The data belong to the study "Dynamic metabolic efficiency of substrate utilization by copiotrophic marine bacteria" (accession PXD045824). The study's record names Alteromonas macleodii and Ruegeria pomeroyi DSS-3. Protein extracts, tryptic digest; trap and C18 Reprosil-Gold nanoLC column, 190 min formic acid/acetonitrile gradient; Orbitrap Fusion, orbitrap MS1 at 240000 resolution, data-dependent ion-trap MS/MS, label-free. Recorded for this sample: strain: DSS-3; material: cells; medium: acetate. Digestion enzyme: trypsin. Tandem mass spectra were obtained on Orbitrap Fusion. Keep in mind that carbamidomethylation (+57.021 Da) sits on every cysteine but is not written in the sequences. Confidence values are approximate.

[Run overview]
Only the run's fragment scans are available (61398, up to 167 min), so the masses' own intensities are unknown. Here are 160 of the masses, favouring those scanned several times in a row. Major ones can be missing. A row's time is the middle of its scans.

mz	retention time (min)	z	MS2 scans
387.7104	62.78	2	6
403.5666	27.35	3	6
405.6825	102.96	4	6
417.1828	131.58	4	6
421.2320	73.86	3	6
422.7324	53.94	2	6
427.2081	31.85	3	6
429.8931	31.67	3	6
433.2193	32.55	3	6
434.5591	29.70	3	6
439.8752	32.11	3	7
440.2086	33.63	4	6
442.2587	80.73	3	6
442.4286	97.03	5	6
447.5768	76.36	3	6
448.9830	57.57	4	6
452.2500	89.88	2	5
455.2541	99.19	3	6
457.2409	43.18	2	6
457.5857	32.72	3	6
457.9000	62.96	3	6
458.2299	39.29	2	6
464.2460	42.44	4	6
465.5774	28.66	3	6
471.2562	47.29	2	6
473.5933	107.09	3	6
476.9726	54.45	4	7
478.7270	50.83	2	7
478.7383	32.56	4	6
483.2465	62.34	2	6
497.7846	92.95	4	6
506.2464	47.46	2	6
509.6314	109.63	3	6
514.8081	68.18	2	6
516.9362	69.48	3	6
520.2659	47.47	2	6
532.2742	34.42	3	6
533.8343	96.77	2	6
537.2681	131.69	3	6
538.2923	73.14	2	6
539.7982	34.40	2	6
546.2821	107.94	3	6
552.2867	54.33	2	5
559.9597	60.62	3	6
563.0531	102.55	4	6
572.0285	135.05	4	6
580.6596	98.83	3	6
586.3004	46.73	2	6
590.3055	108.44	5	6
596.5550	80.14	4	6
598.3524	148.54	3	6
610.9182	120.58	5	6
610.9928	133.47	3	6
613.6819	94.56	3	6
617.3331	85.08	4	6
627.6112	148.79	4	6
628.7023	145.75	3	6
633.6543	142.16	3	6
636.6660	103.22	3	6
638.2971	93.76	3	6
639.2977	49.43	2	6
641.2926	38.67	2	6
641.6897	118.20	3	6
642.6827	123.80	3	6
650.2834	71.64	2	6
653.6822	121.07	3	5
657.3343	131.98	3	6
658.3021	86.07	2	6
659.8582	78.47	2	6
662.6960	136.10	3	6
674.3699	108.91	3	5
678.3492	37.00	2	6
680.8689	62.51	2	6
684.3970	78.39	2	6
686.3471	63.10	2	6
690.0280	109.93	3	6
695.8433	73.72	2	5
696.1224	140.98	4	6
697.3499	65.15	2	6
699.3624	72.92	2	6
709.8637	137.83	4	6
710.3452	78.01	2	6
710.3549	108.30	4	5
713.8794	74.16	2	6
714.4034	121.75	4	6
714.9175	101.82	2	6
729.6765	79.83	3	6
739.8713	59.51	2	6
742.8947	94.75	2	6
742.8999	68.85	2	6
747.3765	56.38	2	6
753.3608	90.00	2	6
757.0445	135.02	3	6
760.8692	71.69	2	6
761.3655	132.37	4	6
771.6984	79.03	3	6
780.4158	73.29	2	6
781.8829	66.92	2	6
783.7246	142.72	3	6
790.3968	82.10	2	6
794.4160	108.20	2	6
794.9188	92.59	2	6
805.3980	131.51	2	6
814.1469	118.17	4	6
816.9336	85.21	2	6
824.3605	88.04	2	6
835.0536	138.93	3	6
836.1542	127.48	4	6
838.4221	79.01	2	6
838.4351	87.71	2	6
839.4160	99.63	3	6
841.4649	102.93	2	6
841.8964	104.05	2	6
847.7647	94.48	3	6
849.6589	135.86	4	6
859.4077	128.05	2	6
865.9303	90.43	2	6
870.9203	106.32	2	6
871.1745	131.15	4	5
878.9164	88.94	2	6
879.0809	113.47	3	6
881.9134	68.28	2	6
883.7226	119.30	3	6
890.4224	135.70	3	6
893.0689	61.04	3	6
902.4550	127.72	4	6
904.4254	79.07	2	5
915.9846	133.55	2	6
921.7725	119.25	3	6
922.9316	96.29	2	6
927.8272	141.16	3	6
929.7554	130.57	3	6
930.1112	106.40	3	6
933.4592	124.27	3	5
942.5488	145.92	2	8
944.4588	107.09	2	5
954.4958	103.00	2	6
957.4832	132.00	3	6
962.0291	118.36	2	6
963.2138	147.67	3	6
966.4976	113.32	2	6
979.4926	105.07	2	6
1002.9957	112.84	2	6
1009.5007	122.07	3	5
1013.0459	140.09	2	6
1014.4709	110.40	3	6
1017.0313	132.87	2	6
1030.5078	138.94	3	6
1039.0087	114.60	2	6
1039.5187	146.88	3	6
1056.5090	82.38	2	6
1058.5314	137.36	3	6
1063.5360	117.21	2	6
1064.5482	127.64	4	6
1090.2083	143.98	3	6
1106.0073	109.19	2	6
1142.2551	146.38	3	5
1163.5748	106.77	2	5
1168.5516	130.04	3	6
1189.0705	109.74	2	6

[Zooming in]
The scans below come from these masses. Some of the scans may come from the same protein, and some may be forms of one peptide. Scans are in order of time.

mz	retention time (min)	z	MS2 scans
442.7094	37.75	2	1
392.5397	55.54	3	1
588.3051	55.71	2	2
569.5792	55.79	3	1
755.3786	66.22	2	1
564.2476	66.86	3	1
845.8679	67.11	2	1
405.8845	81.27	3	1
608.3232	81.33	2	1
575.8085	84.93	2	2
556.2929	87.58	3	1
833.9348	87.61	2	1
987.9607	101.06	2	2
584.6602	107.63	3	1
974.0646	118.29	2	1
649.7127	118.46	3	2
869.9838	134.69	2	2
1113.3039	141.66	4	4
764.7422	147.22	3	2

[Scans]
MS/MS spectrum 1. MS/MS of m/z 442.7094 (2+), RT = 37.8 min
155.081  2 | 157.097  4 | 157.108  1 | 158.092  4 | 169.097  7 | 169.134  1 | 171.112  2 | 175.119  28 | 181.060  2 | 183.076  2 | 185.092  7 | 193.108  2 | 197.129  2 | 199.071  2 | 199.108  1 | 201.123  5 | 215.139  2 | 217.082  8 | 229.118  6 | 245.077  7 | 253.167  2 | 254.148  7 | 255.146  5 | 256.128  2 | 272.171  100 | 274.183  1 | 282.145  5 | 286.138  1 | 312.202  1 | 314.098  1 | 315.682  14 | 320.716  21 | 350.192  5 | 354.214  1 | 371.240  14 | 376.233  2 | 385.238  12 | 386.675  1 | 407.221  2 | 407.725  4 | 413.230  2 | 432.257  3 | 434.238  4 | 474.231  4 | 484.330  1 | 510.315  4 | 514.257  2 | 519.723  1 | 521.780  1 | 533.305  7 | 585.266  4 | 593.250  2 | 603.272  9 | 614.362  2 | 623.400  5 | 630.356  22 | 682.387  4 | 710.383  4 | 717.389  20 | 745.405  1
Possible sequences: {"(pyro)-QAVESDPR": "99%"}
Peak annotations:
155.081  2 = a2 | 157.097  4 = unassigned | 157.108  1 = y1-H2O | 158.092  4 = y1-NH3 | 169.097  7 = unassigned | 169.134  1 = unassigned | 171.112  2 = internal AV | 175.119  28 = y1 | 181.060  2 = unassigned | 183.076  2 = b2 | 185.092  7 = unassigned | 193.108  2 = unassigned | 197.129  2 = unassigned | 199.071  2 = internal ES-H2O | 199.108  1 = unassigned | 201.123  5 = internal VE-CO | 215.139  2 = unassigned | 217.082  8 = internal ES | 229.118  6 = internal VE | 245.077  7 = unassigned | 253.167  2 = unassigned | 254.148  7 = a3 | 255.146  5 = y2-NH3 | 256.128  2 = unassigned | 272.171  100 = y2 | 274.183  1 = unassigned | 282.145  5 = b3 | 286.138  1 = unassigned | 312.202  1 = unassigned | 314.098  1 = unassigned | 315.682  14 = unassigned | 320.716  21 = unassigned | 350.192  5 = unassigned | 354.214  1 = unassigned | 371.240  14 = unassigned | 376.233  2 = unassigned | 385.238  12 = unassigned | 386.675  1 = unassigned | 407.221  2 = unassigned | 407.725  4 = unassigned | 413.230  2 = unassigned | 432.257  3 = unassigned | 434.238  4 = unassigned | 474.231  4 = y4 | 484.330  1 = unassigned | 510.315  4 = unassigned | 514.257  2 = unassigned | 519.723  1 = unassigned | 521.780  1 = unassigned | 533.305  7 = unassigned | 585.266  4 = y5-H2O | 593.250  2 = unassigned | 603.272  9 = y5 | 614.362  2 = unassigned | 623.400  5 = unassigned | 630.356  22 = unassigned | 682.387  4 = unassigned | 710.383  4 = unassigned | 717.389  20 = unassigned | 745.405  1 = unassigned
Looks chimeric with: APSPTSVAR (2+), giving 169.097: b2, 256.128: b3, 432.257: y4, 533.305: y5, 630.356: y6, 717.389: y7

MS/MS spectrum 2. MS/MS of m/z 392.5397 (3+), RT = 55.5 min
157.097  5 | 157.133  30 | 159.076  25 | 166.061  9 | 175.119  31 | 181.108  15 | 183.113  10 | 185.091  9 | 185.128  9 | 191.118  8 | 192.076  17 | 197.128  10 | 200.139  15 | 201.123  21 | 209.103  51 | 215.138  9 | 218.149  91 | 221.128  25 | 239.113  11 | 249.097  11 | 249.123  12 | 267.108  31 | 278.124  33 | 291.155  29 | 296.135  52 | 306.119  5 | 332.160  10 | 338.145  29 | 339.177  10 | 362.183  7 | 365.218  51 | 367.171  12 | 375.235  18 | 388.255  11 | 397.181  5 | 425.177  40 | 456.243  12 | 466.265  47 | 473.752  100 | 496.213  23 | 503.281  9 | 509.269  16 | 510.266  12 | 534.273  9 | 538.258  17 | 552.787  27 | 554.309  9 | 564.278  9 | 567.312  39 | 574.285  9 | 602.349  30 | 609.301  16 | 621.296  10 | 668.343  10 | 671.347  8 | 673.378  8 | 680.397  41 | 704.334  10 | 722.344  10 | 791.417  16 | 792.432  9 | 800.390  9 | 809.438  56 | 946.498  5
Possible sequences: {"ASAHELTTFAK": "99%"}
Peak annotations:
157.097  5 = unassigned | 157.133  30 = unassigned | 159.076  25 = b2 | 166.061  9 = unassigned | 175.119  31 = unassigned | 181.108  15 = internal AH-CO | 183.113  10 = y3²⁺ | 185.091  9 = unassigned | 185.128  9 = unassigned | 191.118  8 = unassigned | 192.076  17 = unassigned | 197.128  10 = internal LT-H2O | 200.139  15 = y2-H2O | 201.123  21 = y2-NH3 | 209.103  51 = internal AH | 215.138  9 = internal LT | 218.149  91 = y2 | 221.128  25 = internal TF-CO | 239.113  11 = internal HE-CO | 249.097  11 = internal HE-H2O | 249.123  12 = internal TF | 267.108  31 = internal HE | 278.124  33 = internal SAH-H2O | 291.155  29 = unassigned | 296.135  52 = internal SAH | 306.119  5 = unassigned | 332.160  10 = unassigned | 338.145  29 = internal AHE | 339.177  10 = a4 | 362.183  7 = unassigned | 365.218  51 = y3 | 367.171  12 = b4 | 375.235  18 = unassigned | 388.255  11 = unassigned | 397.181  5 = unassigned | 425.177  40 = internal SAHE | 456.243  12 = unassigned | 466.265  47 = y4 | 473.752  100 = y8²⁺ | 496.213  23 = b5 | 503.281  9 = unassigned | 509.269  16 = y9²⁺ | 510.266  12 = unassigned | 534.273  9 = unassigned | 538.258  17 = unassigned | 552.787  27 = y10²⁺ | 554.309  9 = unassigned | 564.278  9 = unassigned | 567.312  39 = y5 | 574.285  9 = unassigned | 602.349  30 = unassigned | 609.301  16 = b6 | 621.296  10 = unassigned | 668.343  10 = unassigned | 671.347  8 = unassigned | 673.378  8 = unassigned | 680.397  41 = y6 | 704.334  10 = unassigned | 722.344  10 = unassigned | 791.417  16 = unassigned | 792.432  9 = unassigned | 800.390  9 = unassigned | 809.438  56 = y7 | 946.498  5 = y8

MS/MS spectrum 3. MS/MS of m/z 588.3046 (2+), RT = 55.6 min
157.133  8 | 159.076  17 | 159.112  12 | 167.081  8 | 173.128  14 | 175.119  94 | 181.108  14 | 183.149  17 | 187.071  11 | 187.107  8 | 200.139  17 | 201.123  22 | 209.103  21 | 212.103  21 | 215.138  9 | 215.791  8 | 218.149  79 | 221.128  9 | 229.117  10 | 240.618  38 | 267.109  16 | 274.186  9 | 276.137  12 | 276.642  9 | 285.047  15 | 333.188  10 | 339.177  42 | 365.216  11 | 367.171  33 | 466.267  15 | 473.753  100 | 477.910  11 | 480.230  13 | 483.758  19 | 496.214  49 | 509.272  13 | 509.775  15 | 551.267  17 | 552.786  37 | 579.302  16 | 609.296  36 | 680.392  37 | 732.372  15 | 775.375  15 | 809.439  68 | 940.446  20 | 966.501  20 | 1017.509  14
The same neutral mass as scan 2, in a different charge state and at about the same time. The peaks in common include that scan's y2, y3, y4, y6, y7, y8²⁺, y9²⁺ and y10²⁺.
Possible sequences: {"ASAHELTTFAK": "99%"}
Peak annotations:
157.133  8 = unassigned | 159.076  17 = b2 | 159.112  12 = unassigned | 167.081  8 = unassigned | 173.128  14 = unassigned | 175.119  94 = unassigned | 181.108  14 = internal AH-CO | 183.149  17 = unassigned | 187.071  11 = unassigned | 187.107  8 = unassigned | 200.139  17 = y2-H2O | 201.123  22 = y2-NH3 | 209.103  21 = internal AH | 212.103  21 = b3-H2O | 215.138  9 = internal LT | 215.791  8 = unassigned | 218.149  79 = y2 | 221.128  9 = unassigned | 229.117  10 = unassigned | 240.618  38 = unassigned | 267.109  16 = internal HE | 274.186  9 = unassigned | 276.137  12 = unassigned | 276.642  9 = unassigned | 285.047  15 = unassigned | 333.188  10 = unassigned | 339.177  42 = a4 | 365.216  11 = y3 | 367.171  33 = b4 | 466.267  15 = y4 | 473.753  100 = y8²⁺ | 477.910  11 = unassigned | 480.230  13 = unassigned | 483.758  19 = unassigned | 496.214  49 = b5 | 509.272  13 = y9²⁺ | 509.775  15 = y9²⁺ isotope | 551.267  17 = unassigned | 552.786  37 = y10²⁺ | 579.302  16 = precursor-H2O²⁺ | 609.296  36 = b6 | 680.392  37 = y6 | 732.372  15 = unassigned | 775.375  15 = unassigned | 809.439  68 = y7 | 940.446  20 = b9-H2O | 966.501  20 = unassigned | 1017.509  14 = unassigned

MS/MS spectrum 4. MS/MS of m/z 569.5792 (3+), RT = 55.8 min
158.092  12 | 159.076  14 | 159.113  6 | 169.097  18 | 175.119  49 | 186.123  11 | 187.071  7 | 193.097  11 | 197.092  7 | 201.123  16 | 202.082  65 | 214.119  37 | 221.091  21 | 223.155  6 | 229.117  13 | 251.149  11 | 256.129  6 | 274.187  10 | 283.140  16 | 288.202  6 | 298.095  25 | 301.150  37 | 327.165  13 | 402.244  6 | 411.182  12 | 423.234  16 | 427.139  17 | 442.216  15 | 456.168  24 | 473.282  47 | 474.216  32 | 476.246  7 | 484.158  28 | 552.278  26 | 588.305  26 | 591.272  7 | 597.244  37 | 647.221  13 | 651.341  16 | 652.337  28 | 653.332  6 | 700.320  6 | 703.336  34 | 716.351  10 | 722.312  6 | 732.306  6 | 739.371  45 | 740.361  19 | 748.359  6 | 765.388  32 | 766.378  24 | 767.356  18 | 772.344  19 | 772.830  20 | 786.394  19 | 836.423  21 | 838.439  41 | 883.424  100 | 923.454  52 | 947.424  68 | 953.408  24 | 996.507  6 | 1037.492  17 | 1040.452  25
Possible sequences: {"YGECHLPM(ox)DDAQVR": "99%"}
Peak annotations:
158.092  12 = y1-NH3 | 159.076  14 = unassigned | 159.113  6 = unassigned | 169.097  18 = unassigned | 175.119  49 = y1 | 186.123  11 = unassigned | 187.071  7 = unassigned | 193.097  11 = a2 | 197.092  7 = unassigned | 201.123  16 = unassigned | 202.082  65 = unassigned | 214.119  37 = unassigned | 221.091  21 = b2 | 223.155  6 = unassigned | 229.117  13 = unassigned | 251.149  11 = unassigned | 256.129  6 = unassigned | 274.187  10 = y2 | 283.140  16 = unassigned | 288.202  6 = unassigned | 298.095  25 = unassigned | 301.150  37 = unassigned | 327.165  13 = unassigned | 402.244  6 = y3 | 411.182  12 = internal CHL | 423.234  16 = unassigned | 427.139  17 = internal ECH | 442.216  15 = y8-CH4SO²⁺ | 456.168  24 = unassigned | 473.282  47 = y4 | 474.216  32 = y8²⁺ | 476.246  7 = unassigned | 484.158  28 = internal GECH | 552.278  26 = unassigned | 588.305  26 = y5 | 591.272  7 = unassigned | 597.244  37 = unassigned | 647.221  13 = b5 | 651.341  16 = unassigned | 652.337  28 = unassigned | 653.332  6 = unassigned | 700.320  6 = unassigned | 703.336  34 = y6 | 716.351  10 = unassigned | 722.312  6 = unassigned | 732.306  6 = unassigned | 739.371  45 = unassigned | 740.361  19 = unassigned | 748.359  6 = unassigned | 765.388  32 = unassigned | 766.378  24 = unassigned | 767.356  18 = unassigned | 772.344  19 = unassigned | 772.830  20 = unassigned | 786.394  19 = unassigned | 836.423  21 = unassigned | 838.439  41 = unassigned | 883.424  100 = y8-CH4SO | 923.454  52 = unassigned | 947.424  68 = y8 | 953.408  24 = unassigned | 996.507  6 = y9-CH4SO | 1037.492  17 = unassigned | 1040.452  25 = unassigned
Looks chimeric with: VNSANVEFTR (2+), giving 214.119: b2, 301.150: b3, 423.234: y3, 552.278: y4, 651.341: y5, 765.388: y6, 836.423: y7, 923.454: y8, 1037.492: y9

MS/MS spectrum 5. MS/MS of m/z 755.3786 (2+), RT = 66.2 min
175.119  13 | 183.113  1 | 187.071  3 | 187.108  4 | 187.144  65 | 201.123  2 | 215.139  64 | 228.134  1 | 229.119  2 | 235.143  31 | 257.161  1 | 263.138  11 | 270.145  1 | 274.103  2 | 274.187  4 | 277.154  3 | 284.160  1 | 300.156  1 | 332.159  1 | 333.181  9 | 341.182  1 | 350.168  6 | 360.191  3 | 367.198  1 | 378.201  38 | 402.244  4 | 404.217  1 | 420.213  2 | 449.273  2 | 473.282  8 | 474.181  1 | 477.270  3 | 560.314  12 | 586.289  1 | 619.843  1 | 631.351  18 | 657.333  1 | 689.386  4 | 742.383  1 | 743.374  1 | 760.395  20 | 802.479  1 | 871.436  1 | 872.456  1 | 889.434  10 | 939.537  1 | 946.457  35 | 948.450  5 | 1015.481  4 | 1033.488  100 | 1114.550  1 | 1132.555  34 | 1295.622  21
Possible sequences: {"TLYVSGEEASAQVR": "99%"}
Peak annotations:
175.119  13 = y1 | 183.113  1 = unassigned | 187.071  3 = internal GE | 187.108  4 = internal VS | 187.144  65 = a2 | 201.123  2 = unassigned | 215.139  64 = b2 | 228.134  1 = internal QV | 229.119  2 = unassigned | 235.143  31 = internal YV-CO | 257.161  1 = y2-NH3 | 263.138  11 = internal YV | 270.145  1 = unassigned | 274.103  2 = internal SGE | 274.187  4 = y2 | 277.154  3 = internal LY | 284.160  1 = unassigned | 300.156  1 = unassigned | 332.159  1 = internal YVS-H2O | 333.181  9 = unassigned | 341.182  1 = unassigned | 350.168  6 = internal YVS | 360.191  3 = b3-H2O | 367.198  1 = unassigned | 378.201  38 = b3 | 402.244  4 = y3 | 404.217  1 = unassigned | 420.213  2 = unassigned | 449.273  2 = a4 | 473.282  8 = y4 | 474.181  1 = unassigned | 477.270  3 = b4 | 560.314  12 = y5 | 586.289  1 = unassigned | 619.843  1 = unassigned | 631.351  18 = y6 | 657.333  1 = unassigned | 689.386  4 = unassigned | 742.383  1 = y7-H2O | 743.374  1 = unassigned | 760.395  20 = y7 | 802.479  1 = unassigned | 871.436  1 = unassigned | 872.456  1 = unassigned | 889.434  10 = y8 | 939.537  1 = unassigned | 946.457  35 = y9 | 948.450  5 = unassigned | 1015.481  4 = y10-H2O | 1033.488  100 = y10 | 1114.550  1 = y11-H2O | 1132.555  34 = y11 | 1295.622  21 = y12

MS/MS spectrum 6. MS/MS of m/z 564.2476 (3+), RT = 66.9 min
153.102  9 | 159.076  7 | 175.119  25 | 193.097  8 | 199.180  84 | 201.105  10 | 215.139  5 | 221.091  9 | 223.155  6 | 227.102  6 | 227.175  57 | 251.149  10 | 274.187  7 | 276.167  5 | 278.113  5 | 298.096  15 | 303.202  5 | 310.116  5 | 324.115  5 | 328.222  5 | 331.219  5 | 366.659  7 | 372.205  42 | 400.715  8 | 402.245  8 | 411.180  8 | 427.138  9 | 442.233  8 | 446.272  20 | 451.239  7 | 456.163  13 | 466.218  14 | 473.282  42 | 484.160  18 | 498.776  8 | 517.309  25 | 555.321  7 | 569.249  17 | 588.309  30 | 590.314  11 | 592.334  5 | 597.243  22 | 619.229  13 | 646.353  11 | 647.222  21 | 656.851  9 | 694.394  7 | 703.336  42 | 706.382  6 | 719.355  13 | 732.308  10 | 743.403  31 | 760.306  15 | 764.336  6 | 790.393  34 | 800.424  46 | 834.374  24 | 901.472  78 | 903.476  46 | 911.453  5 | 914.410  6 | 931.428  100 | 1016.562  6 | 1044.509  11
Compared with scan 4, the neutral mass is about 15.99 Da lighter. The peaks in common include scan 4's b2, b5, y1, y2, y3, y4, y5 and y6. Moved by the same mass, divided by the ion's charge: that scan's y8 to 931.428, y8²⁺ to 466.218.
Possible sequences: {"YGECHLPMDDAQVR": "99%"}
Peak annotations:
153.102  9 = unassigned | 159.076  7 = unassigned | 175.119  25 = y1 | 193.097  8 = a2 | 199.180  84 = unassigned | 201.105  10 = unassigned | 215.139  5 = unassigned | 221.091  9 = b2 | 223.155  6 = unassigned | 227.102  6 = unassigned | 227.175  57 = unassigned | 251.149  10 = unassigned | 274.187  7 = y2 | 276.167  5 = unassigned | 278.113  5 = unassigned | 298.096  15 = unassigned | 303.202  5 = unassigned | 310.116  5 = unassigned | 324.115  5 = b5²⁺ | 328.222  5 = unassigned | 331.219  5 = unassigned | 366.659  7 = unassigned | 372.205  42 = unassigned | 400.715  8 = unassigned | 402.245  8 = y3 | 411.180  8 = internal CHL | 427.138  9 = internal ECH | 442.233  8 = unassigned | 446.272  20 = unassigned | 451.239  7 = unassigned | 456.163  13 = unassigned | 466.218  14 = y8²⁺ | 473.282  42 = y4 | 484.160  18 = internal GECH | 498.776  8 = unassigned | 517.309  25 = unassigned | 555.321  7 = unassigned | 569.249  17 = unassigned | 588.309  30 = y5 | 590.314  11 = unassigned | 592.334  5 = unassigned | 597.243  22 = unassigned | 619.229  13 = a5 | 646.353  11 = unassigned | 647.222  21 = b5 | 656.851  9 = unassigned | 694.394  7 = unassigned | 703.336  42 = y6 | 706.382  6 = unassigned | 719.355  13 = unassigned | 732.308  10 = a6 | 743.403  31 = unassigned | 760.306  15 = b6 | 764.336  6 = y13²⁺ | 790.393  34 = unassigned | 800.424  46 = unassigned | 834.374  24 = y7 | 901.472  78 = unassigned | 903.476  46 = unassigned | 911.453  5 = unassigned | 914.410  6 = y8-NH3 | 931.428  100 = y8 | 1016.562  6 = unassigned | 1044.509  11 = y9

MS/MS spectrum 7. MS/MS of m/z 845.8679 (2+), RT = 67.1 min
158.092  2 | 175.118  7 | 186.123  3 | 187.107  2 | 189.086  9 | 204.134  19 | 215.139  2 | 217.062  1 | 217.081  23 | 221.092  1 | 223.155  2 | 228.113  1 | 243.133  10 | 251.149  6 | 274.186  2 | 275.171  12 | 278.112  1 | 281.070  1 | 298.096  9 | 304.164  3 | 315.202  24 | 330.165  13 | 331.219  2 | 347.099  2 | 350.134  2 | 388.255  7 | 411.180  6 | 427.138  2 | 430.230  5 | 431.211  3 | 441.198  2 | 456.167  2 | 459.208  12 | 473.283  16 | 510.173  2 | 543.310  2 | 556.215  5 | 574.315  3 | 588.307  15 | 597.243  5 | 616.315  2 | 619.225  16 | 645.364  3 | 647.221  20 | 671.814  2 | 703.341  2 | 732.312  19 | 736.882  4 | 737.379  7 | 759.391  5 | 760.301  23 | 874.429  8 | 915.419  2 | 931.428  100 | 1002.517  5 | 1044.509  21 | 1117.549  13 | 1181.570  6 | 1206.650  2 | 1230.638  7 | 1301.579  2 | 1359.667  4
Same neutral mass as scan 6, at another charge and at about the same time. Shared peaks include scan 6's b6, y1, y2, y4, y5, y6, y8 and y9.
Possible sequences: {"YGECHLPMDDAQVR": "99%"}
Peak annotations:
158.092  2 = y1-NH3 | 175.118  7 = y1 | 186.123  3 = unassigned | 187.107  2 = unassigned | 189.086  9 = unassigned | 204.134  19 = unassigned | 215.139  2 = unassigned | 217.062  1 = unassigned | 217.081  23 = unassigned | 221.092  1 = b2 | 223.155  2 = internal HL-CO | 228.113  1 = unassigned | 243.133  10 = unassigned | 251.149  6 = internal HL | 274.186  2 = y2 | 275.171  12 = unassigned | 278.112  1 = unassigned | 281.070  1 = unassigned | 298.096  9 = internal CH | 304.164  3 = unassigned | 315.202  24 = unassigned | 330.165  13 = unassigned | 331.219  2 = unassigned | 347.099  2 = internal GEC | 350.134  2 = b3 | 388.255  7 = unassigned | 411.180  6 = internal CHL | 427.138  2 = internal ECH | 430.230  5 = unassigned | 431.211  3 = unassigned | 441.198  2 = unassigned | 456.167  2 = unassigned | 459.208  12 = unassigned | 473.283  16 = y4 | 510.173  2 = unassigned | 543.310  2 = unassigned | 556.215  5 = unassigned | 574.315  3 = unassigned | 588.307  15 = y5 | 597.243  5 = unassigned | 616.315  2 = unassigned | 619.225  16 = a5 | 645.364  3 = unassigned | 647.221  20 = b5 | 671.814  2 = unassigned | 703.341  2 = y6 | 732.312  19 = a6 | 736.882  4 = unassigned | 737.379  7 = unassigned | 759.391  5 = unassigned | 760.301  23 = b6 | 874.429  8 = unassigned | 915.419  2 = unassigned | 931.428  100 = y8 | 1002.517  5 = unassigned | 1044.509  21 = y9 | 1117.549  13 = unassigned | 1181.570  6 = y10 | 1206.650  2 = unassigned | 1230.638  7 = unassigned | 1301.579  2 = unassigned | 1359.667  4 = unassigned

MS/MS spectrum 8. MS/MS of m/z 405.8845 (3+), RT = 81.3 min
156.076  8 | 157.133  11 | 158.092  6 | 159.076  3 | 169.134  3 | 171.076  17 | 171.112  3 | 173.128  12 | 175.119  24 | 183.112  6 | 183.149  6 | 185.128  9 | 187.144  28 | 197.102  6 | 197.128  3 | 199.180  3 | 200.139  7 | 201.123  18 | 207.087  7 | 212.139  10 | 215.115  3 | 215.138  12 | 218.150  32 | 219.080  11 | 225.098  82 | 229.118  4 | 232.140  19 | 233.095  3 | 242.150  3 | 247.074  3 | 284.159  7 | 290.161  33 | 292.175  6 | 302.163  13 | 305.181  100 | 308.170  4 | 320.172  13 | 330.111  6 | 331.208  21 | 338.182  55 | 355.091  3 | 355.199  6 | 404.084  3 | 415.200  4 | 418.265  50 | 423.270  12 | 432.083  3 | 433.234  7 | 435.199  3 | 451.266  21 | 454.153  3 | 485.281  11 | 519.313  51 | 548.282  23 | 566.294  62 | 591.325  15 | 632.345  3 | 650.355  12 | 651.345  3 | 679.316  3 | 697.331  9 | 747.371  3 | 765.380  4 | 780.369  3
Possible sequences: {"HSLIDMTISAK": "99%"}
Peak annotations:
156.076  8 = unassigned | 157.133  11 = unassigned | 158.092  6 = unassigned | 159.076  3 = internal SA | 169.134  3 = unassigned | 171.076  17 = unassigned | 171.112  3 = unassigned | 173.128  12 = unassigned | 175.119  24 = unassigned | 183.112  6 = unassigned | 183.149  6 = unassigned | 185.128  9 = unassigned | 187.144  28 = internal TI-CO | 197.102  6 = a2 | 197.128  3 = internal TI-H2O | 199.180  3 = unassigned | 200.139  7 = y2-H2O | 201.123  18 = y2-NH3 | 207.087  7 = b2-H2O | 212.139  10 = unassigned | 215.115  3 = unassigned | 215.138  12 = internal TI | 218.150  32 = y2 | 219.080  11 = internal DM-CO | 225.098  82 = b2 | 229.118  4 = internal ID | 232.140  19 = unassigned | 233.095  3 = internal MT | 242.150  3 = unassigned | 247.074  3 = internal DM | 284.159  7 = unassigned | 290.161  33 = unassigned | 292.175  6 = unassigned | 302.163  13 = unassigned | 305.181  100 = y3 | 308.170  4 = unassigned | 320.172  13 = b3-H2O | 330.111  6 = unassigned | 331.208  21 = unassigned | 338.182  55 = b3 | 355.091  3 = unassigned | 355.199  6 = unassigned | 404.084  3 = unassigned | 415.200  4 = unassigned | 418.265  50 = y4 | 423.270  12 = a4 | 432.083  3 = unassigned | 433.234  7 = unassigned | 435.199  3 = unassigned | 451.266  21 = b4 | 454.153  3 = unassigned | 485.281  11 = unassigned | 519.313  51 = y5 | 548.282  23 = b5-H2O | 566.294  62 = b5 | 591.325  15 = unassigned | 632.345  3 = y6-H2O | 650.355  12 = y6 | 651.345  3 = unassigned | 679.316  3 = b6-H2O | 697.331  9 = b6 | 747.371  3 = y7-H2O | 765.380  4 = y7 | 780.369  3 = b7-H2O

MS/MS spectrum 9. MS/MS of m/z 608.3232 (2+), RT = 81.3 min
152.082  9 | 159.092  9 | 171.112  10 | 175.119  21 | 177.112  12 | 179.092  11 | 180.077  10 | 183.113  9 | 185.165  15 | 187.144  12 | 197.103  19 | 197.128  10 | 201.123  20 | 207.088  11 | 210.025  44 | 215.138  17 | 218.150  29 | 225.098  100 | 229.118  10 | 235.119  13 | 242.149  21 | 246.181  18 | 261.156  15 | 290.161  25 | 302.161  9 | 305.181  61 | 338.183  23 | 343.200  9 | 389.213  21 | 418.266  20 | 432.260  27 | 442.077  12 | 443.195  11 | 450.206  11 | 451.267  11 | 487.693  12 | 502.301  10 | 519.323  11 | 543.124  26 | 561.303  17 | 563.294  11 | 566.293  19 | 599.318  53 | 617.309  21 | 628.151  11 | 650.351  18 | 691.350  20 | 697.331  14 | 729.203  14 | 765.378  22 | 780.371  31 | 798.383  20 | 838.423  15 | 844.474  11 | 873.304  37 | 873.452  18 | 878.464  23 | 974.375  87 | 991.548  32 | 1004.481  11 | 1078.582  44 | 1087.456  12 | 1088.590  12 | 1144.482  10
The same neutral mass as scan 8, at another charge and at about the same time. Recurring here: scan 8's b4, b5, b6, y2, y3, y4, y6 and y7.
Possible sequences: {"HSLIDMTISAK": "99%"}
Peak annotations:
152.082  9 = unassigned | 159.092  9 = unassigned | 171.112  10 = unassigned | 175.119  21 = unassigned | 177.112  12 = unassigned | 179.092  11 = unassigned | 180.077  10 = unassigned | 183.113  9 = unassigned | 185.165  15 = unassigned | 187.144  12 = internal TI-CO | 197.103  19 = a2 | 197.128  10 = internal TI-H2O | 201.123  20 = y2-NH3 | 207.088  11 = b2-H2O | 210.025  44 = unassigned | 215.138  17 = internal TI | 218.150  29 = y2 | 225.098  100 = b2 | 229.118  10 = internal ID | 235.119  13 = unassigned | 242.149  21 = unassigned | 246.181  18 = unassigned | 261.156  15 = unassigned | 290.161  25 = unassigned | 302.161  9 = unassigned | 305.181  61 = y3 | 338.183  23 = b3 | 343.200  9 = unassigned | 389.213  21 = unassigned | 418.266  20 = y4 | 432.260  27 = unassigned | 442.077  12 = unassigned | 443.195  11 = unassigned | 450.206  11 = unassigned | 451.267  11 = b4 | 487.693  12 = unassigned | 502.301  10 = unassigned | 519.323  11 = unassigned | 543.124  26 = unassigned | 561.303  17 = unassigned | 563.294  11 = unassigned | 566.293  19 = b5 | 599.318  53 = precursor-H2O²⁺ | 617.309  21 = unassigned | 628.151  11 = unassigned | 650.351  18 = y6 | 691.350  20 = unassigned | 697.331  14 = b6 | 729.203  14 = unassigned | 765.378  22 = y7 | 780.371  31 = b7-H2O | 798.383  20 = b7 | 838.423  15 = unassigned | 844.474  11 = unassigned | 873.304  37 = unassigned | 873.452  18 = unassigned | 878.464  23 = y8 | 974.375  87 = unassigned | 991.548  32 = y9 | 1004.481  11 = unassigned | 1078.582  44 = y10 | 1087.456  12 = unassigned | 1088.590  12 = unassigned | 1144.482  10 = unassigned
Looks chimeric with: HPSGAIQFIGGQEIGAGGK (3+), giving 235.119: b2, 261.156: y3, 389.213: y5, 450.206: b5, 502.301: y6, 563.294: b6, 691.350: b7, 838.423: b8

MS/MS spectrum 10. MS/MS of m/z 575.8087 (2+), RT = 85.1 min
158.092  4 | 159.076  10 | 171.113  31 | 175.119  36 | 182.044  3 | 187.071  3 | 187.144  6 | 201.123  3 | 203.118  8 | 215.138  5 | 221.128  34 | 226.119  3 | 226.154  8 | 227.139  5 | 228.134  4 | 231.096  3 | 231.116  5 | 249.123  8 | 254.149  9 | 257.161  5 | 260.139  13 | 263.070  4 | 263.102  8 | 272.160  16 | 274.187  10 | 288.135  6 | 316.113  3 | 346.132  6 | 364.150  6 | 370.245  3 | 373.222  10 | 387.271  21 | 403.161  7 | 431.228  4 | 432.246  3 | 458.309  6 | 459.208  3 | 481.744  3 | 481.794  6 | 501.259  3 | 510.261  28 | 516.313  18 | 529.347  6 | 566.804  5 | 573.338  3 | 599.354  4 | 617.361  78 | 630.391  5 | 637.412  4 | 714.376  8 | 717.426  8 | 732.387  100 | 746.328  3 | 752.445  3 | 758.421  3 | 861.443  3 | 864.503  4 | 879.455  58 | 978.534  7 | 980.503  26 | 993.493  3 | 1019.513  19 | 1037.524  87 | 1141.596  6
Possible sequences: {"IGTFDTELVR": "99%"}
Peak annotations:
158.092  4 = y1-NH3 | 159.076  10 = internal GT | 171.113  31 = b2 | 175.119  36 = y1 | 182.044  3 = unassigned | 187.071  3 = unassigned | 187.144  6 = unassigned | 201.123  3 = unassigned | 203.118  8 = unassigned | 215.138  5 = unassigned | 221.128  34 = internal TF-CO | 226.119  3 = unassigned | 226.154  8 = unassigned | 227.139  5 = unassigned | 228.134  4 = unassigned | 231.096  3 = internal TE | 231.116  5 = unassigned | 249.123  8 = internal TF | 254.149  9 = b3-H2O | 257.161  5 = y2-NH3 | 260.139  13 = unassigned | 263.070  4 = unassigned | 263.102  8 = internal FD | 272.160  16 = b3 | 274.187  10 = y2 | 288.135  6 = unassigned | 316.113  3 = unassigned | 346.132  6 = unassigned | 364.150  6 = internal TFD | 370.245  3 = y3-NH3 | 373.222  10 = unassigned | 387.271  21 = y3 | 403.161  7 = unassigned | 431.228  4 = y7-H2O²⁺ | 432.246  3 = unassigned | 458.309  6 = unassigned | 459.208  3 = unassigned | 481.744  3 = unassigned | 481.794  6 = unassigned | 501.259  3 = unassigned | 510.261  28 = y9-H2O²⁺ | 516.313  18 = y4 | 529.347  6 = unassigned | 566.804  5 = precursor-H2O²⁺ | 573.338  3 = unassigned | 599.354  4 = y5-H2O | 617.361  78 = y5 | 630.391  5 = unassigned | 637.412  4 = unassigned | 714.376  8 = y6-H2O | 717.426  8 = unassigned | 732.387  100 = y6 | 746.328  3 = b7-H2O | 752.445  3 = unassigned | 758.421  3 = unassigned | 861.443  3 = y7-H2O | 864.503  4 = unassigned | 879.455  58 = y7 | 978.534  7 = unassigned | 980.503  26 = y8 | 993.493  3 = unassigned | 1019.513  19 = y9-H2O | 1037.524  87 = y9 | 1141.596  6 = unassigned
Looks chimeric with: ITEDKYNFSTAGIIR (3+), giving 215.138: b2, 458.309: y4, 459.208: b4, 529.347: y5, 630.391: y6, 717.426: y7, 978.534: y9, 1141.596: y10

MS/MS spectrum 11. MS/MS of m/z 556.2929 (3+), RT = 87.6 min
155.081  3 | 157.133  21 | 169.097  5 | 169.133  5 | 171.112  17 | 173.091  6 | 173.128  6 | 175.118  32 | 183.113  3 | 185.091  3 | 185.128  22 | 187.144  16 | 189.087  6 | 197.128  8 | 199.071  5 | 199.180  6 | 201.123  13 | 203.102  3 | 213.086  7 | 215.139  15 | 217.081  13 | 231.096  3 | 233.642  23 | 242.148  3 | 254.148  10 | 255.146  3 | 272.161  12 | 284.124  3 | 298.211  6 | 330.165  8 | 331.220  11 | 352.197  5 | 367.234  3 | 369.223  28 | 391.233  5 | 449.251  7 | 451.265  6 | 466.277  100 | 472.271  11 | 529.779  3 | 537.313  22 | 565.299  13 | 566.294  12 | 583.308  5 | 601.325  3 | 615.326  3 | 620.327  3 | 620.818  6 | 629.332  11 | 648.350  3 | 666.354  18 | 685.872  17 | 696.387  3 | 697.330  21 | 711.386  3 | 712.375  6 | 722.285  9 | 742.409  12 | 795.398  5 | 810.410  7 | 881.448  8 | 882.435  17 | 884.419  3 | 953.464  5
Possible sequences: {"AVTLTDLASEEAPPPR": "99%"}
Peak annotations:
155.081  3 = unassigned | 157.133  21 = internal LA-CO | 169.097  5 = internal AP | 169.133  5 = unassigned | 171.112  17 = b2 | 173.091  6 = unassigned | 173.128  6 = internal VT-CO | 175.118  32 = y1 | 183.113  3 = internal VT-H2O | 185.091  3 = unassigned | 185.128  22 = internal LA | 187.144  16 = internal TL-CO | 189.087  6 = internal TD-CO | 197.128  8 = internal TL-H2O | 199.071  5 = internal TD-H2O | 199.180  6 = unassigned | 201.123  13 = internal VT | 203.102  3 = unassigned | 213.086  7 = unassigned | 215.139  15 = internal TL | 217.081  13 = internal TD | 231.096  3 = unassigned | 233.642  23 = y4²⁺ | 242.148  3 = unassigned | 254.148  10 = b3-H2O | 255.146  3 = y2-NH3 | 272.161  12 = b3 | 284.124  3 = unassigned | 298.211  6 = unassigned | 330.165  8 = internal LTD | 331.220  11 = unassigned | 352.197  5 = y3-NH3 | 367.234  3 = b4-H2O | 369.223  28 = y3 | 391.233  5 = unassigned | 449.251  7 = y4-NH3 | 451.265  6 = unassigned | 466.277  100 = y4 | 472.271  11 = unassigned | 529.779  3 = unassigned | 537.313  22 = y5 | 565.299  13 = unassigned | 566.294  12 = unassigned | 583.308  5 = b6-H2O | 601.325  3 = unassigned | 615.326  3 = unassigned | 620.327  3 = unassigned | 620.818  6 = unassigned | 629.332  11 = unassigned | 648.350  3 = y6-H2O | 666.354  18 = y6 | 685.872  17 = unassigned | 696.387  3 = b7-H2O | 697.330  21 = unassigned | 711.386  3 = unassigned | 712.375  6 = unassigned | 722.285  9 = unassigned | 742.409  12 = unassigned | 795.398  5 = y7 | 810.410  7 = unassigned | 881.448  8 = unassigned | 882.435  17 = y8 | 884.419  3 = unassigned | 953.464  5 = y9
Looks chimeric with: ETALMDIYR (2+), giving 231.096: b2, 451.265: y3, 566.294: y4, 697.330: y5, 881.448: y7

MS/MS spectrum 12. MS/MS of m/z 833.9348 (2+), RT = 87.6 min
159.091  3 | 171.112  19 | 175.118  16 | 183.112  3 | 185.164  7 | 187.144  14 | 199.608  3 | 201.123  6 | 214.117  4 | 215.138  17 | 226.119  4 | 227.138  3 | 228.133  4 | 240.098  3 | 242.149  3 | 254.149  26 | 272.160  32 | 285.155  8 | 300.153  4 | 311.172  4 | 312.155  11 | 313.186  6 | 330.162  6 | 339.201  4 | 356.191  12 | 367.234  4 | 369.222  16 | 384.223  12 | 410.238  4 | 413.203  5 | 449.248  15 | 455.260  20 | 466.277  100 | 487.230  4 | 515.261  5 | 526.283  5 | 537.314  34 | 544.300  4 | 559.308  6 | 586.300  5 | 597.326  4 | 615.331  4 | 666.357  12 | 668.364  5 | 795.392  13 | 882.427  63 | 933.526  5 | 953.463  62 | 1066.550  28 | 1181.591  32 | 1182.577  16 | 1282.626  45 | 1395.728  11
Same neutral mass as scan 11, in a different charge state and at about the same time. Recurring here: scan 11's y1, y3, y4, y5, y6, y7, y8 and y9.
Possible sequences: {"AVTLTDLASEEAPPPR": "99%"}
Peak annotations:
159.091  3 = unassigned | 171.112  19 = b2 | 175.118  16 = y1 | 183.112  3 = internal VT-H2O | 185.164  7 = unassigned | 187.144  14 = internal TL-CO | 199.608  3 = unassigned | 201.123  6 = internal VT | 214.117  4 = unassigned | 215.138  17 = internal TL | 226.119  4 = unassigned | 227.138  3 = unassigned | 228.133  4 = unassigned | 240.098  3 = unassigned | 242.149  3 = unassigned | 254.149  26 = b3-H2O | 272.160  32 = b3 | 285.155  8 = unassigned | 300.153  4 = internal DLA | 311.172  4 = unassigned | 312.155  11 = unassigned | 313.186  6 = unassigned | 330.162  6 = unassigned | 339.201  4 = unassigned | 356.191  12 = unassigned | 367.234  4 = b4-H2O | 369.222  16 = y3 | 384.223  12 = unassigned | 410.238  4 = unassigned | 413.203  5 = unassigned | 449.248  15 = y4-NH3 | 455.260  20 = unassigned | 466.277  100 = y4 | 487.230  4 = unassigned | 515.261  5 = unassigned | 526.283  5 = unassigned | 537.314  34 = y5 | 544.300  4 = unassigned | 559.308  6 = unassigned | 586.300  5 = unassigned | 597.326  4 = unassigned | 615.331  4 = unassigned | 666.357  12 = y6 | 668.364  5 = unassigned | 795.392  13 = y7 | 882.427  63 = y8 | 933.526  5 = unassigned | 953.463  62 = y9 | 1066.550  28 = y10 | 1181.591  32 = y11 | 1182.577  16 = unassigned | 1282.626  45 = y12 | 1395.728  11 = unassigned

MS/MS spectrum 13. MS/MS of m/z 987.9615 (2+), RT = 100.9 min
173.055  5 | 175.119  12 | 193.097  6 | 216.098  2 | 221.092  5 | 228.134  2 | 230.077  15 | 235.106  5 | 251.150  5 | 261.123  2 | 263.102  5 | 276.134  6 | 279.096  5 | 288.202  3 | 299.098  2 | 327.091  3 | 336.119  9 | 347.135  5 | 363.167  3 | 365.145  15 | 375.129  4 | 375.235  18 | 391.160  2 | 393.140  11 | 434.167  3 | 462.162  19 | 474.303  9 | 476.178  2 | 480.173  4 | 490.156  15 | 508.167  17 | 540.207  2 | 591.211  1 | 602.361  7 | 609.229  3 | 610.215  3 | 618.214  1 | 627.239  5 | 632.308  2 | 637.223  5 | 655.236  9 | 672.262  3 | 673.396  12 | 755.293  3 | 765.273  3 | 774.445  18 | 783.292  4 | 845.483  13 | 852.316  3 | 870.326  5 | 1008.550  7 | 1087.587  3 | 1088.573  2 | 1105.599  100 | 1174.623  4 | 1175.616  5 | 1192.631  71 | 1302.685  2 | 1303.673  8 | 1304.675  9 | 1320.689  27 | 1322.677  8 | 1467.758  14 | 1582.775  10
Possible sequences: unidentified

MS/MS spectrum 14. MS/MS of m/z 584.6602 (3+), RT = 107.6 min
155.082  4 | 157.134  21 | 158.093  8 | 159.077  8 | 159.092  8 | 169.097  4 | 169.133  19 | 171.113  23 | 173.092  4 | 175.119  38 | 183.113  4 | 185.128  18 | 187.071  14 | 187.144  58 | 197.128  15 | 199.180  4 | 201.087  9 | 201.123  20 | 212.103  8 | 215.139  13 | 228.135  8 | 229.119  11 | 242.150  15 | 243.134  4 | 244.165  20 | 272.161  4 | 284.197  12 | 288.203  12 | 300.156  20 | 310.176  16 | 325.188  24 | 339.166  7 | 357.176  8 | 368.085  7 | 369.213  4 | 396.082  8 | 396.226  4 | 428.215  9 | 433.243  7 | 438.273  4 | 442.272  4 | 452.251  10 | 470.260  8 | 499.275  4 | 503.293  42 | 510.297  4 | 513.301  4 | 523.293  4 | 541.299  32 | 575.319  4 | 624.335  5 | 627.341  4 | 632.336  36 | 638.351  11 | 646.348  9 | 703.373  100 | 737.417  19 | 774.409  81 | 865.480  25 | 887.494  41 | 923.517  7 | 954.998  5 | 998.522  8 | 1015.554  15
Possible sequences: {"LGLADAPVQLAAETNLR": "99%"}
Peak annotations:
155.082  4 = unassigned | 157.134  21 = internal LA-CO | 158.093  8 = y1-NH3 | 159.077  8 = internal AD-CO | 159.092  8 = unassigned | 169.097  4 = internal AP | 169.133  19 = internal PV-CO | 171.113  23 = b2 | 173.092  4 = internal AE-CO | 175.119  38 = y1 | 183.113  4 = unassigned | 185.128  18 = internal LA | 187.071  14 = internal AD | 187.144  58 = unassigned | 197.128  15 = internal PV | 199.180  4 = unassigned | 201.087  9 = internal AE | 201.123  20 = unassigned | 212.103  8 = unassigned | 215.139  13 = unassigned | 228.135  8 = internal VQ | 229.119  11 = unassigned | 242.150  15 = internal QL | 243.134  4 = unassigned | 244.165  20 = unassigned | 272.161  4 = unassigned | 284.197  12 = b3 | 288.203  12 = y2 | 300.156  20 = internal LAD | 310.176  16 = unassigned | 325.188  24 = internal PVQ | 339.166  7 = unassigned | 357.176  8 = internal GLAD | 368.085  7 = unassigned | 369.213  4 = unassigned | 396.082  8 = unassigned | 396.226  4 = internal APVQ | 428.215  9 = unassigned | 433.243  7 = unassigned | 438.273  4 = internal PVQL | 442.272  4 = unassigned | 452.251  10 = b5-H2O | 470.260  8 = b5 | 499.275  4 = y9-H2O²⁺ | 503.293  42 = y4 | 510.297  4 = unassigned | 513.301  4 = a6 | 523.293  4 = b6-H2O | 541.299  32 = b6 | 575.319  4 = unassigned | 624.335  5 = unassigned | 627.341  4 = unassigned | 632.336  36 = y5 | 638.351  11 = b7 | 646.348  9 = unassigned | 703.373  100 = y6 | 737.417  19 = b8 | 774.409  81 = y7 | 865.480  25 = b9 | 887.494  41 = y8 | 923.517  7 = unassigned | 954.998  5 = unassigned | 998.522  8 = y9-NH3 | 1015.554  15 = y9

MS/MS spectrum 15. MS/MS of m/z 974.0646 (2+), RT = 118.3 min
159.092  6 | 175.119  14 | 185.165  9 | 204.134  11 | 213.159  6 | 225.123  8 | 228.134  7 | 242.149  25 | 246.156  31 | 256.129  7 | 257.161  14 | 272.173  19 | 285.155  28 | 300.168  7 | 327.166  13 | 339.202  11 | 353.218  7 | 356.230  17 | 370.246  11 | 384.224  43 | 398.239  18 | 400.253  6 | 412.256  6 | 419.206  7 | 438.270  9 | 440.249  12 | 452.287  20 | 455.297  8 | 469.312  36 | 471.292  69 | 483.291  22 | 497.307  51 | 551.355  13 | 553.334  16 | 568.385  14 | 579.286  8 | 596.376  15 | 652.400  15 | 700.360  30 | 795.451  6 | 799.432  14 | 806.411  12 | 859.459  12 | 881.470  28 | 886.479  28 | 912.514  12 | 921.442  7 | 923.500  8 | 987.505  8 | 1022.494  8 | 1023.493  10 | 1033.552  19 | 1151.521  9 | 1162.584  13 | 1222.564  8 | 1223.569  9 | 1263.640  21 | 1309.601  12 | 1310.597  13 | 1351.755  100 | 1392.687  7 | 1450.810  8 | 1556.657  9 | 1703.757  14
Possible sequences: {"VLGGGLVPASAILVGGDPGIGK": "90%"}
Peak annotations:
159.092  6 = unassigned | 175.119  14 = unassigned | 185.165  9 = a2 | 204.134  11 = y2 | 213.159  6 = b2 | 225.123  8 = unassigned | 228.134  7 = internal LGG | 242.149  25 = unassigned | 246.156  31 = unassigned | 256.129  7 = internal PAS | 257.161  14 = unassigned | 272.173  19 = unassigned | 285.155  28 = internal LGGG | 300.168  7 = unassigned | 327.166  13 = internal PASA | 339.202  11 = unassigned | 353.218  7 = unassigned | 356.230  17 = y4-H2O | 370.246  11 = unassigned | 384.224  43 = b5 | 398.239  18 = unassigned | 400.253  6 = unassigned | 412.256  6 = unassigned | 419.206  7 = unassigned | 438.270  9 = unassigned | 440.249  12 = internal PASAI | 452.287  20 = unassigned | 455.297  8 = unassigned | 469.312  36 = a6 | 471.292  69 = y5 | 483.291  22 = unassigned | 497.307  51 = b6 | 551.355  13 = unassigned | 553.334  16 = internal PASAIL | 568.385  14 = a7 | 579.286  8 = unassigned | 596.376  15 = b7 | 652.400  15 = unassigned | 700.360  30 = y8 | 795.451  6 = unassigned | 799.432  14 = y9 | 806.411  12 = unassigned | 859.459  12 = unassigned | 881.470  28 = unassigned | 886.479  28 = unassigned | 912.514  12 = y10 | 921.442  7 = unassigned | 923.500  8 = unassigned | 987.505  8 = unassigned | 1022.494  8 = unassigned | 1023.493  10 = unassigned | 1033.552  19 = unassigned | 1151.521  9 = unassigned | 1162.584  13 = unassigned | 1222.564  8 = unassigned | 1223.569  9 = unassigned | 1263.640  21 = unassigned | 1309.601  12 = unassigned | 1310.597  13 = unassigned | 1351.755  100 = y15 | 1392.687  7 = unassigned | 1450.810  8 = unassigned | 1556.657  9 = unassigned | 1703.757  14 = unassigned

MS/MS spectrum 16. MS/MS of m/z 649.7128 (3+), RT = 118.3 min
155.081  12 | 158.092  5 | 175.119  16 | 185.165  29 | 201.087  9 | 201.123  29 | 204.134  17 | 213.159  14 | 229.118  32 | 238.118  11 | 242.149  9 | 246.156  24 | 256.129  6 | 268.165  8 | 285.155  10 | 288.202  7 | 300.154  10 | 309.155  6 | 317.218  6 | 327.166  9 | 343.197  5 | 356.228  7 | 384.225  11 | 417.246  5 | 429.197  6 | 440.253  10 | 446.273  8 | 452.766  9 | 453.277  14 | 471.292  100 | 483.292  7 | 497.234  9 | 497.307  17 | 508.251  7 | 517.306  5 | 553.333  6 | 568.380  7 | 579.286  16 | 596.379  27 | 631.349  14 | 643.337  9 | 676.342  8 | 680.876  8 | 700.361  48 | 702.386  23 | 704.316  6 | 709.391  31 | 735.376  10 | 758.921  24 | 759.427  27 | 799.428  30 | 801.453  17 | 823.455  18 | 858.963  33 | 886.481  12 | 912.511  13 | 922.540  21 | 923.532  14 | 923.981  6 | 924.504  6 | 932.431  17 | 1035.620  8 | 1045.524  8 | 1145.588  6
The same neutral mass as scan 15, at another charge and at about the same time. The peaks in common include scan 15's b5, b6, b7, y2, y5, y8, y9 and y10.
Possible sequences: {"VLGGGLVPASAILVGGDPGIGK": "99%"}
Peak annotations:
155.081  12 = unassigned | 158.092  5 = unassigned | 175.119  16 = unassigned | 185.165  29 = a2 | 201.087  9 = unassigned | 201.123  29 = unassigned | 204.134  17 = y2 | 213.159  14 = b2 | 229.118  32 = unassigned | 238.118  11 = internal PAS-H2O | 242.149  9 = unassigned | 246.156  24 = unassigned | 256.129  6 = internal PAS | 268.165  8 = internal VPA | 285.155  10 = internal LGGG | 288.202  7 = unassigned | 300.154  10 = unassigned | 309.155  6 = unassigned | 317.218  6 = y3 | 327.166  9 = internal PASA | 343.197  5 = internal ASAI | 356.228  7 = y4-H2O | 384.225  11 = b5 | 417.246  5 = unassigned | 429.197  6 = unassigned | 440.253  10 = unassigned | 446.273  8 = unassigned | 452.766  9 = unassigned | 453.277  14 = unassigned | 471.292  100 = y5 | 483.292  7 = unassigned | 497.234  9 = unassigned | 497.307  17 = b6 | 508.251  7 = unassigned | 517.306  5 = unassigned | 553.333  6 = internal PASAIL | 568.380  7 = a7 | 579.286  16 = unassigned | 596.379  27 = b7 | 631.349  14 = unassigned | 643.337  9 = y7 | 676.342  8 = unassigned | 680.876  8 = unassigned | 700.361  48 = y8 | 702.386  23 = unassigned | 704.316  6 = unassigned | 709.391  31 = unassigned | 735.376  10 = unassigned | 758.921  24 = unassigned | 759.427  27 = unassigned | 799.428  30 = y9 | 801.453  17 = unassigned | 823.455  18 = unassigned | 858.963  33 = unassigned | 886.481  12 = unassigned | 912.511  13 = y10 | 922.540  21 = b11 | 923.532  14 = unassigned | 923.981  6 = unassigned | 924.504  6 = unassigned | 932.431  17 = unassigned | 1035.620  8 = b12 | 1045.524  8 = unassigned | 1145.588  6 = unassigned

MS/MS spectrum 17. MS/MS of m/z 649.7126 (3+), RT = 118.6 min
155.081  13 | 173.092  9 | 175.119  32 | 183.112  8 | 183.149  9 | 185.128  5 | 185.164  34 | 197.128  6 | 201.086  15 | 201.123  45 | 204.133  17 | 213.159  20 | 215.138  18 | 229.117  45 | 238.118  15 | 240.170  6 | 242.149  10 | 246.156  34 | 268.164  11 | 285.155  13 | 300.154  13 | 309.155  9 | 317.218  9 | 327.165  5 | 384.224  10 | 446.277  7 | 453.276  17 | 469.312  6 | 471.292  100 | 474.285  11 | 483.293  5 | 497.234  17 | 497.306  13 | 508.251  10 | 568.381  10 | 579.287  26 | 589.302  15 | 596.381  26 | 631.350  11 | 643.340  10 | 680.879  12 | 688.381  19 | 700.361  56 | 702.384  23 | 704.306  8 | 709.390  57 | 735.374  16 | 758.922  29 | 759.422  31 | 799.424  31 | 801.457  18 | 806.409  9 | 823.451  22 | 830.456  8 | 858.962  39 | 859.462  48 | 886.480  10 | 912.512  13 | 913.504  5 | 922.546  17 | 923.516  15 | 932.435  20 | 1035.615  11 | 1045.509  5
The same precursor as scan 16 and at about the same time. Shared peaks include that scan's b12, y2, y3, y5, y7, y8, y9 and y10.
Possible sequences: {"VLGGGLVPASAILVGGDPGIGK": "99%"}
Peak annotations:
155.081  13 = unassigned | 173.092  9 = unassigned | 175.119  32 = unassigned | 183.112  8 = unassigned | 183.149  9 = unassigned | 185.128  5 = unassigned | 185.164  34 = a2 | 197.128  6 = unassigned | 201.086  15 = unassigned | 201.123  45 = unassigned | 204.133  17 = y2 | 213.159  20 = b2 | 215.138  18 = unassigned | 229.117  45 = unassigned | 238.118  15 = unassigned | 240.170  6 = unassigned | 242.149  10 = unassigned | 246.156  34 = unassigned | 268.164  11 = internal VPA | 285.155  13 = internal LGGG | 300.154  13 = unassigned | 309.155  9 = unassigned | 317.218  9 = y3 | 327.165  5 = internal PASA | 384.224  10 = b5 | 446.277  7 = unassigned | 453.276  17 = unassigned | 469.312  6 = a6 | 471.292  100 = y5 | 474.285  11 = unassigned | 483.293  5 = unassigned | 497.234  17 = unassigned | 497.306  13 = b6 | 508.251  10 = unassigned | 568.381  10 = a7 | 579.287  26 = unassigned | 589.302  15 = unassigned | 596.381  26 = b7 | 631.350  11 = unassigned | 643.340  10 = y7 | 680.879  12 = unassigned | 688.381  19 = unassigned | 700.361  56 = y8 | 702.384  23 = unassigned | 704.306  8 = unassigned | 709.390  57 = unassigned | 735.374  16 = unassigned | 758.922  29 = unassigned | 759.422  31 = unassigned | 799.424  31 = y9 | 801.457  18 = unassigned | 806.409  9 = unassigned | 823.451  22 = unassigned | 830.456  8 = unassigned | 858.962  39 = unassigned | 859.462  48 = unassigned | 886.480  10 = unassigned | 912.512  13 = y10 | 913.504  5 = unassigned | 922.546  17 = unassigned | 923.516  15 = unassigned | 932.435  20 = unassigned | 1035.615  11 = b12 | 1045.509  5 = unassigned
Looks chimeric with: LQFDMSAETDAGVAFDAR (3+), giving 175.119: y1, 242.149: b2, 246.156: y2, 508.251: y4, 579.287: y5, 735.374: y7, 806.409: y8

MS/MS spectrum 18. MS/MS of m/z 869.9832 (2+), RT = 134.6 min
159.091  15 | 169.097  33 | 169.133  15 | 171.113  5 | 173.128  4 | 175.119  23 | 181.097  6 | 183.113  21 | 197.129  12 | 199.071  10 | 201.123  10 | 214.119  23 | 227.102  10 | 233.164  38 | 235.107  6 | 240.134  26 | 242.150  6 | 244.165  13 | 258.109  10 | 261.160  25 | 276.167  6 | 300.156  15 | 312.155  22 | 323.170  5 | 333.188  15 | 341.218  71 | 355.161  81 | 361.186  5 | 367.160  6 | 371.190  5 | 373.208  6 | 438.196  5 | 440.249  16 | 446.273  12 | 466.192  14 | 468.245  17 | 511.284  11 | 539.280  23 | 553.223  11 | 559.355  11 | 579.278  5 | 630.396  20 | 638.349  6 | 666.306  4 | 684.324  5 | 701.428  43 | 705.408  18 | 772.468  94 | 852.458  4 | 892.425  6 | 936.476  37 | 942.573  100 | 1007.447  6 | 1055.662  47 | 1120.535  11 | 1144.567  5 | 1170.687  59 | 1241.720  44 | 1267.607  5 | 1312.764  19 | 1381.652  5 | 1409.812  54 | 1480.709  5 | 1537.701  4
Possible sequences: {"ISEPAADLAVAAALLSAR": "90%"}
Peak annotations:
159.091  15 = unassigned | 169.097  33 = internal PA | 169.133  15 = unassigned | 171.113  5 = internal AV | 173.128  4 = a2 | 175.119  23 = y1 | 181.097  6 = unassigned | 183.113  21 = b2-H2O | 197.129  12 = unassigned | 199.071  10 = unassigned | 201.123  10 = b2 | 214.119  23 = internal AAA | 227.102  10 = internal EP | 233.164  38 = unassigned | 235.107  6 = unassigned | 240.134  26 = internal PAA | 242.150  6 = internal AVA | 244.165  13 = unassigned | 258.109  10 = internal AAD | 261.160  25 = unassigned | 276.167  6 = unassigned | 300.156  15 = internal ADL | 312.155  22 = b3-H2O | 323.170  5 = unassigned | 333.188  15 = y3 | 341.218  71 = unassigned | 355.161  81 = internal PAAD | 361.186  5 = unassigned | 367.160  6 = unassigned | 371.190  5 = internal AADL | 373.208  6 = unassigned | 438.196  5 = unassigned | 440.249  16 = unassigned | 446.273  12 = y4 | 466.192  14 = unassigned | 468.245  17 = internal PAADL | 511.284  11 = unassigned | 539.280  23 = internal PAADLA | 553.223  11 = unassigned | 559.355  11 = y5 | 579.278  5 = unassigned | 630.396  20 = y6 | 638.349  6 = unassigned | 666.306  4 = b7-H2O | 684.324  5 = b7 | 701.428  43 = y7 | 705.408  18 = y15²⁺ | 772.468  94 = y8 | 852.458  4 = unassigned | 892.425  6 = unassigned | 936.476  37 = unassigned | 942.573  100 = y10 | 1007.447  6 = unassigned | 1055.662  47 = y11 | 1120.535  11 = unassigned | 1144.567  5 = unassigned | 1170.687  59 = y12 | 1241.720  44 = y13 | 1267.607  5 = unassigned | 1312.764  19 = y14 | 1381.652  5 = unassigned | 1409.812  54 = y15 | 1480.709  5 = unassigned | 1537.701  4 = unassigned
Looks chimeric with: FIVNFIDSWYDPPK (2+), giving 244.165: y2, 261.160: b2, 341.218: y3, 892.425: y7, 1007.447: y8, 1120.535: y9, 1267.607: y10, 1381.652: y11, 1480.709: y12

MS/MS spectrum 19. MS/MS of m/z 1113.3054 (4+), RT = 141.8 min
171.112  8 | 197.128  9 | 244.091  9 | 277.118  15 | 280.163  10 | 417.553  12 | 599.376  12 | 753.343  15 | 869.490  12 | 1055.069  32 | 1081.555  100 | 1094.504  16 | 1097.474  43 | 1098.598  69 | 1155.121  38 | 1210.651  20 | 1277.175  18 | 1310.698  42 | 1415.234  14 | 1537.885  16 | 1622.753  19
Possible sequences: none found

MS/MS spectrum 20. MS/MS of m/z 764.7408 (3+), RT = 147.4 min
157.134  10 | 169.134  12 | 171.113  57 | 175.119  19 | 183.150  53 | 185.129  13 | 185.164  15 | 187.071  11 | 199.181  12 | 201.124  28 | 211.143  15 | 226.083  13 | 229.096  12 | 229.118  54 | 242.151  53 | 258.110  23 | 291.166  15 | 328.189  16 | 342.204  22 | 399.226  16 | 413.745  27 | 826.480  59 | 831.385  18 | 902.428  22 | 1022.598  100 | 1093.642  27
Possible sequences: no reliable match

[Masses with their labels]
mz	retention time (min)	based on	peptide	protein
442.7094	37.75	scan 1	(pyro)-QAVESDPR	hisB
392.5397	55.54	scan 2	ASAHELTTFAK	radA
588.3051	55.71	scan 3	ASAHELTTFAK	radA
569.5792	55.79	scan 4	YGECHLPM(ox)DDAQVR	hisB
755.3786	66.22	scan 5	TLYVSGEEASAQVR	radA
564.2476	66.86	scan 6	YGECHLPMDDAQVR	hisB
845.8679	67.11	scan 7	YGECHLPMDDAQVR	hisB
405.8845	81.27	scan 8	HSLIDMTISAK	hisB
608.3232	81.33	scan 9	HSLIDMTISAK	hisB
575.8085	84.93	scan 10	IGTFDTELVR	hisB
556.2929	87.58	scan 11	AVTLTDLASEEAPPPR	radA
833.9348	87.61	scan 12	AVTLTDLASEEAPPPR	radA
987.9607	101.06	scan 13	not assigned	-
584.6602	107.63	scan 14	LGLADAPVQLAAETNLR	radA
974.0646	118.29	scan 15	VLGGGLVPASAILVGGDPGIGK	radA
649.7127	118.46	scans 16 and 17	VLGGGLVPASAILVGGDPGIGK	radA
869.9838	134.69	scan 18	ISEPAADLAVAAALLSAR	radA
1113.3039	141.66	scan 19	not assigned	-
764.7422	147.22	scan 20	not assigned	-

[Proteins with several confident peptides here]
- Scans 1, 4, 6, 7, 8, 9 and 10: 4 peptides of Imidazoleglycerol-phosphate dehydratase (hisB, Q5LU92). These scans cover residues 46-56, 91-104, 126-135 and 176-183 of its 195 residues.
- Scans 2, 3, 5, 11, 12, 14, 15, 16, 17 and 18: 6 peptides of DNA repair protein RadA (radA, Q5LQ22). These scans cover residues 53-68, 79-100, 118-131, 137-153, 192-202 and 361-378 of its 453 residues.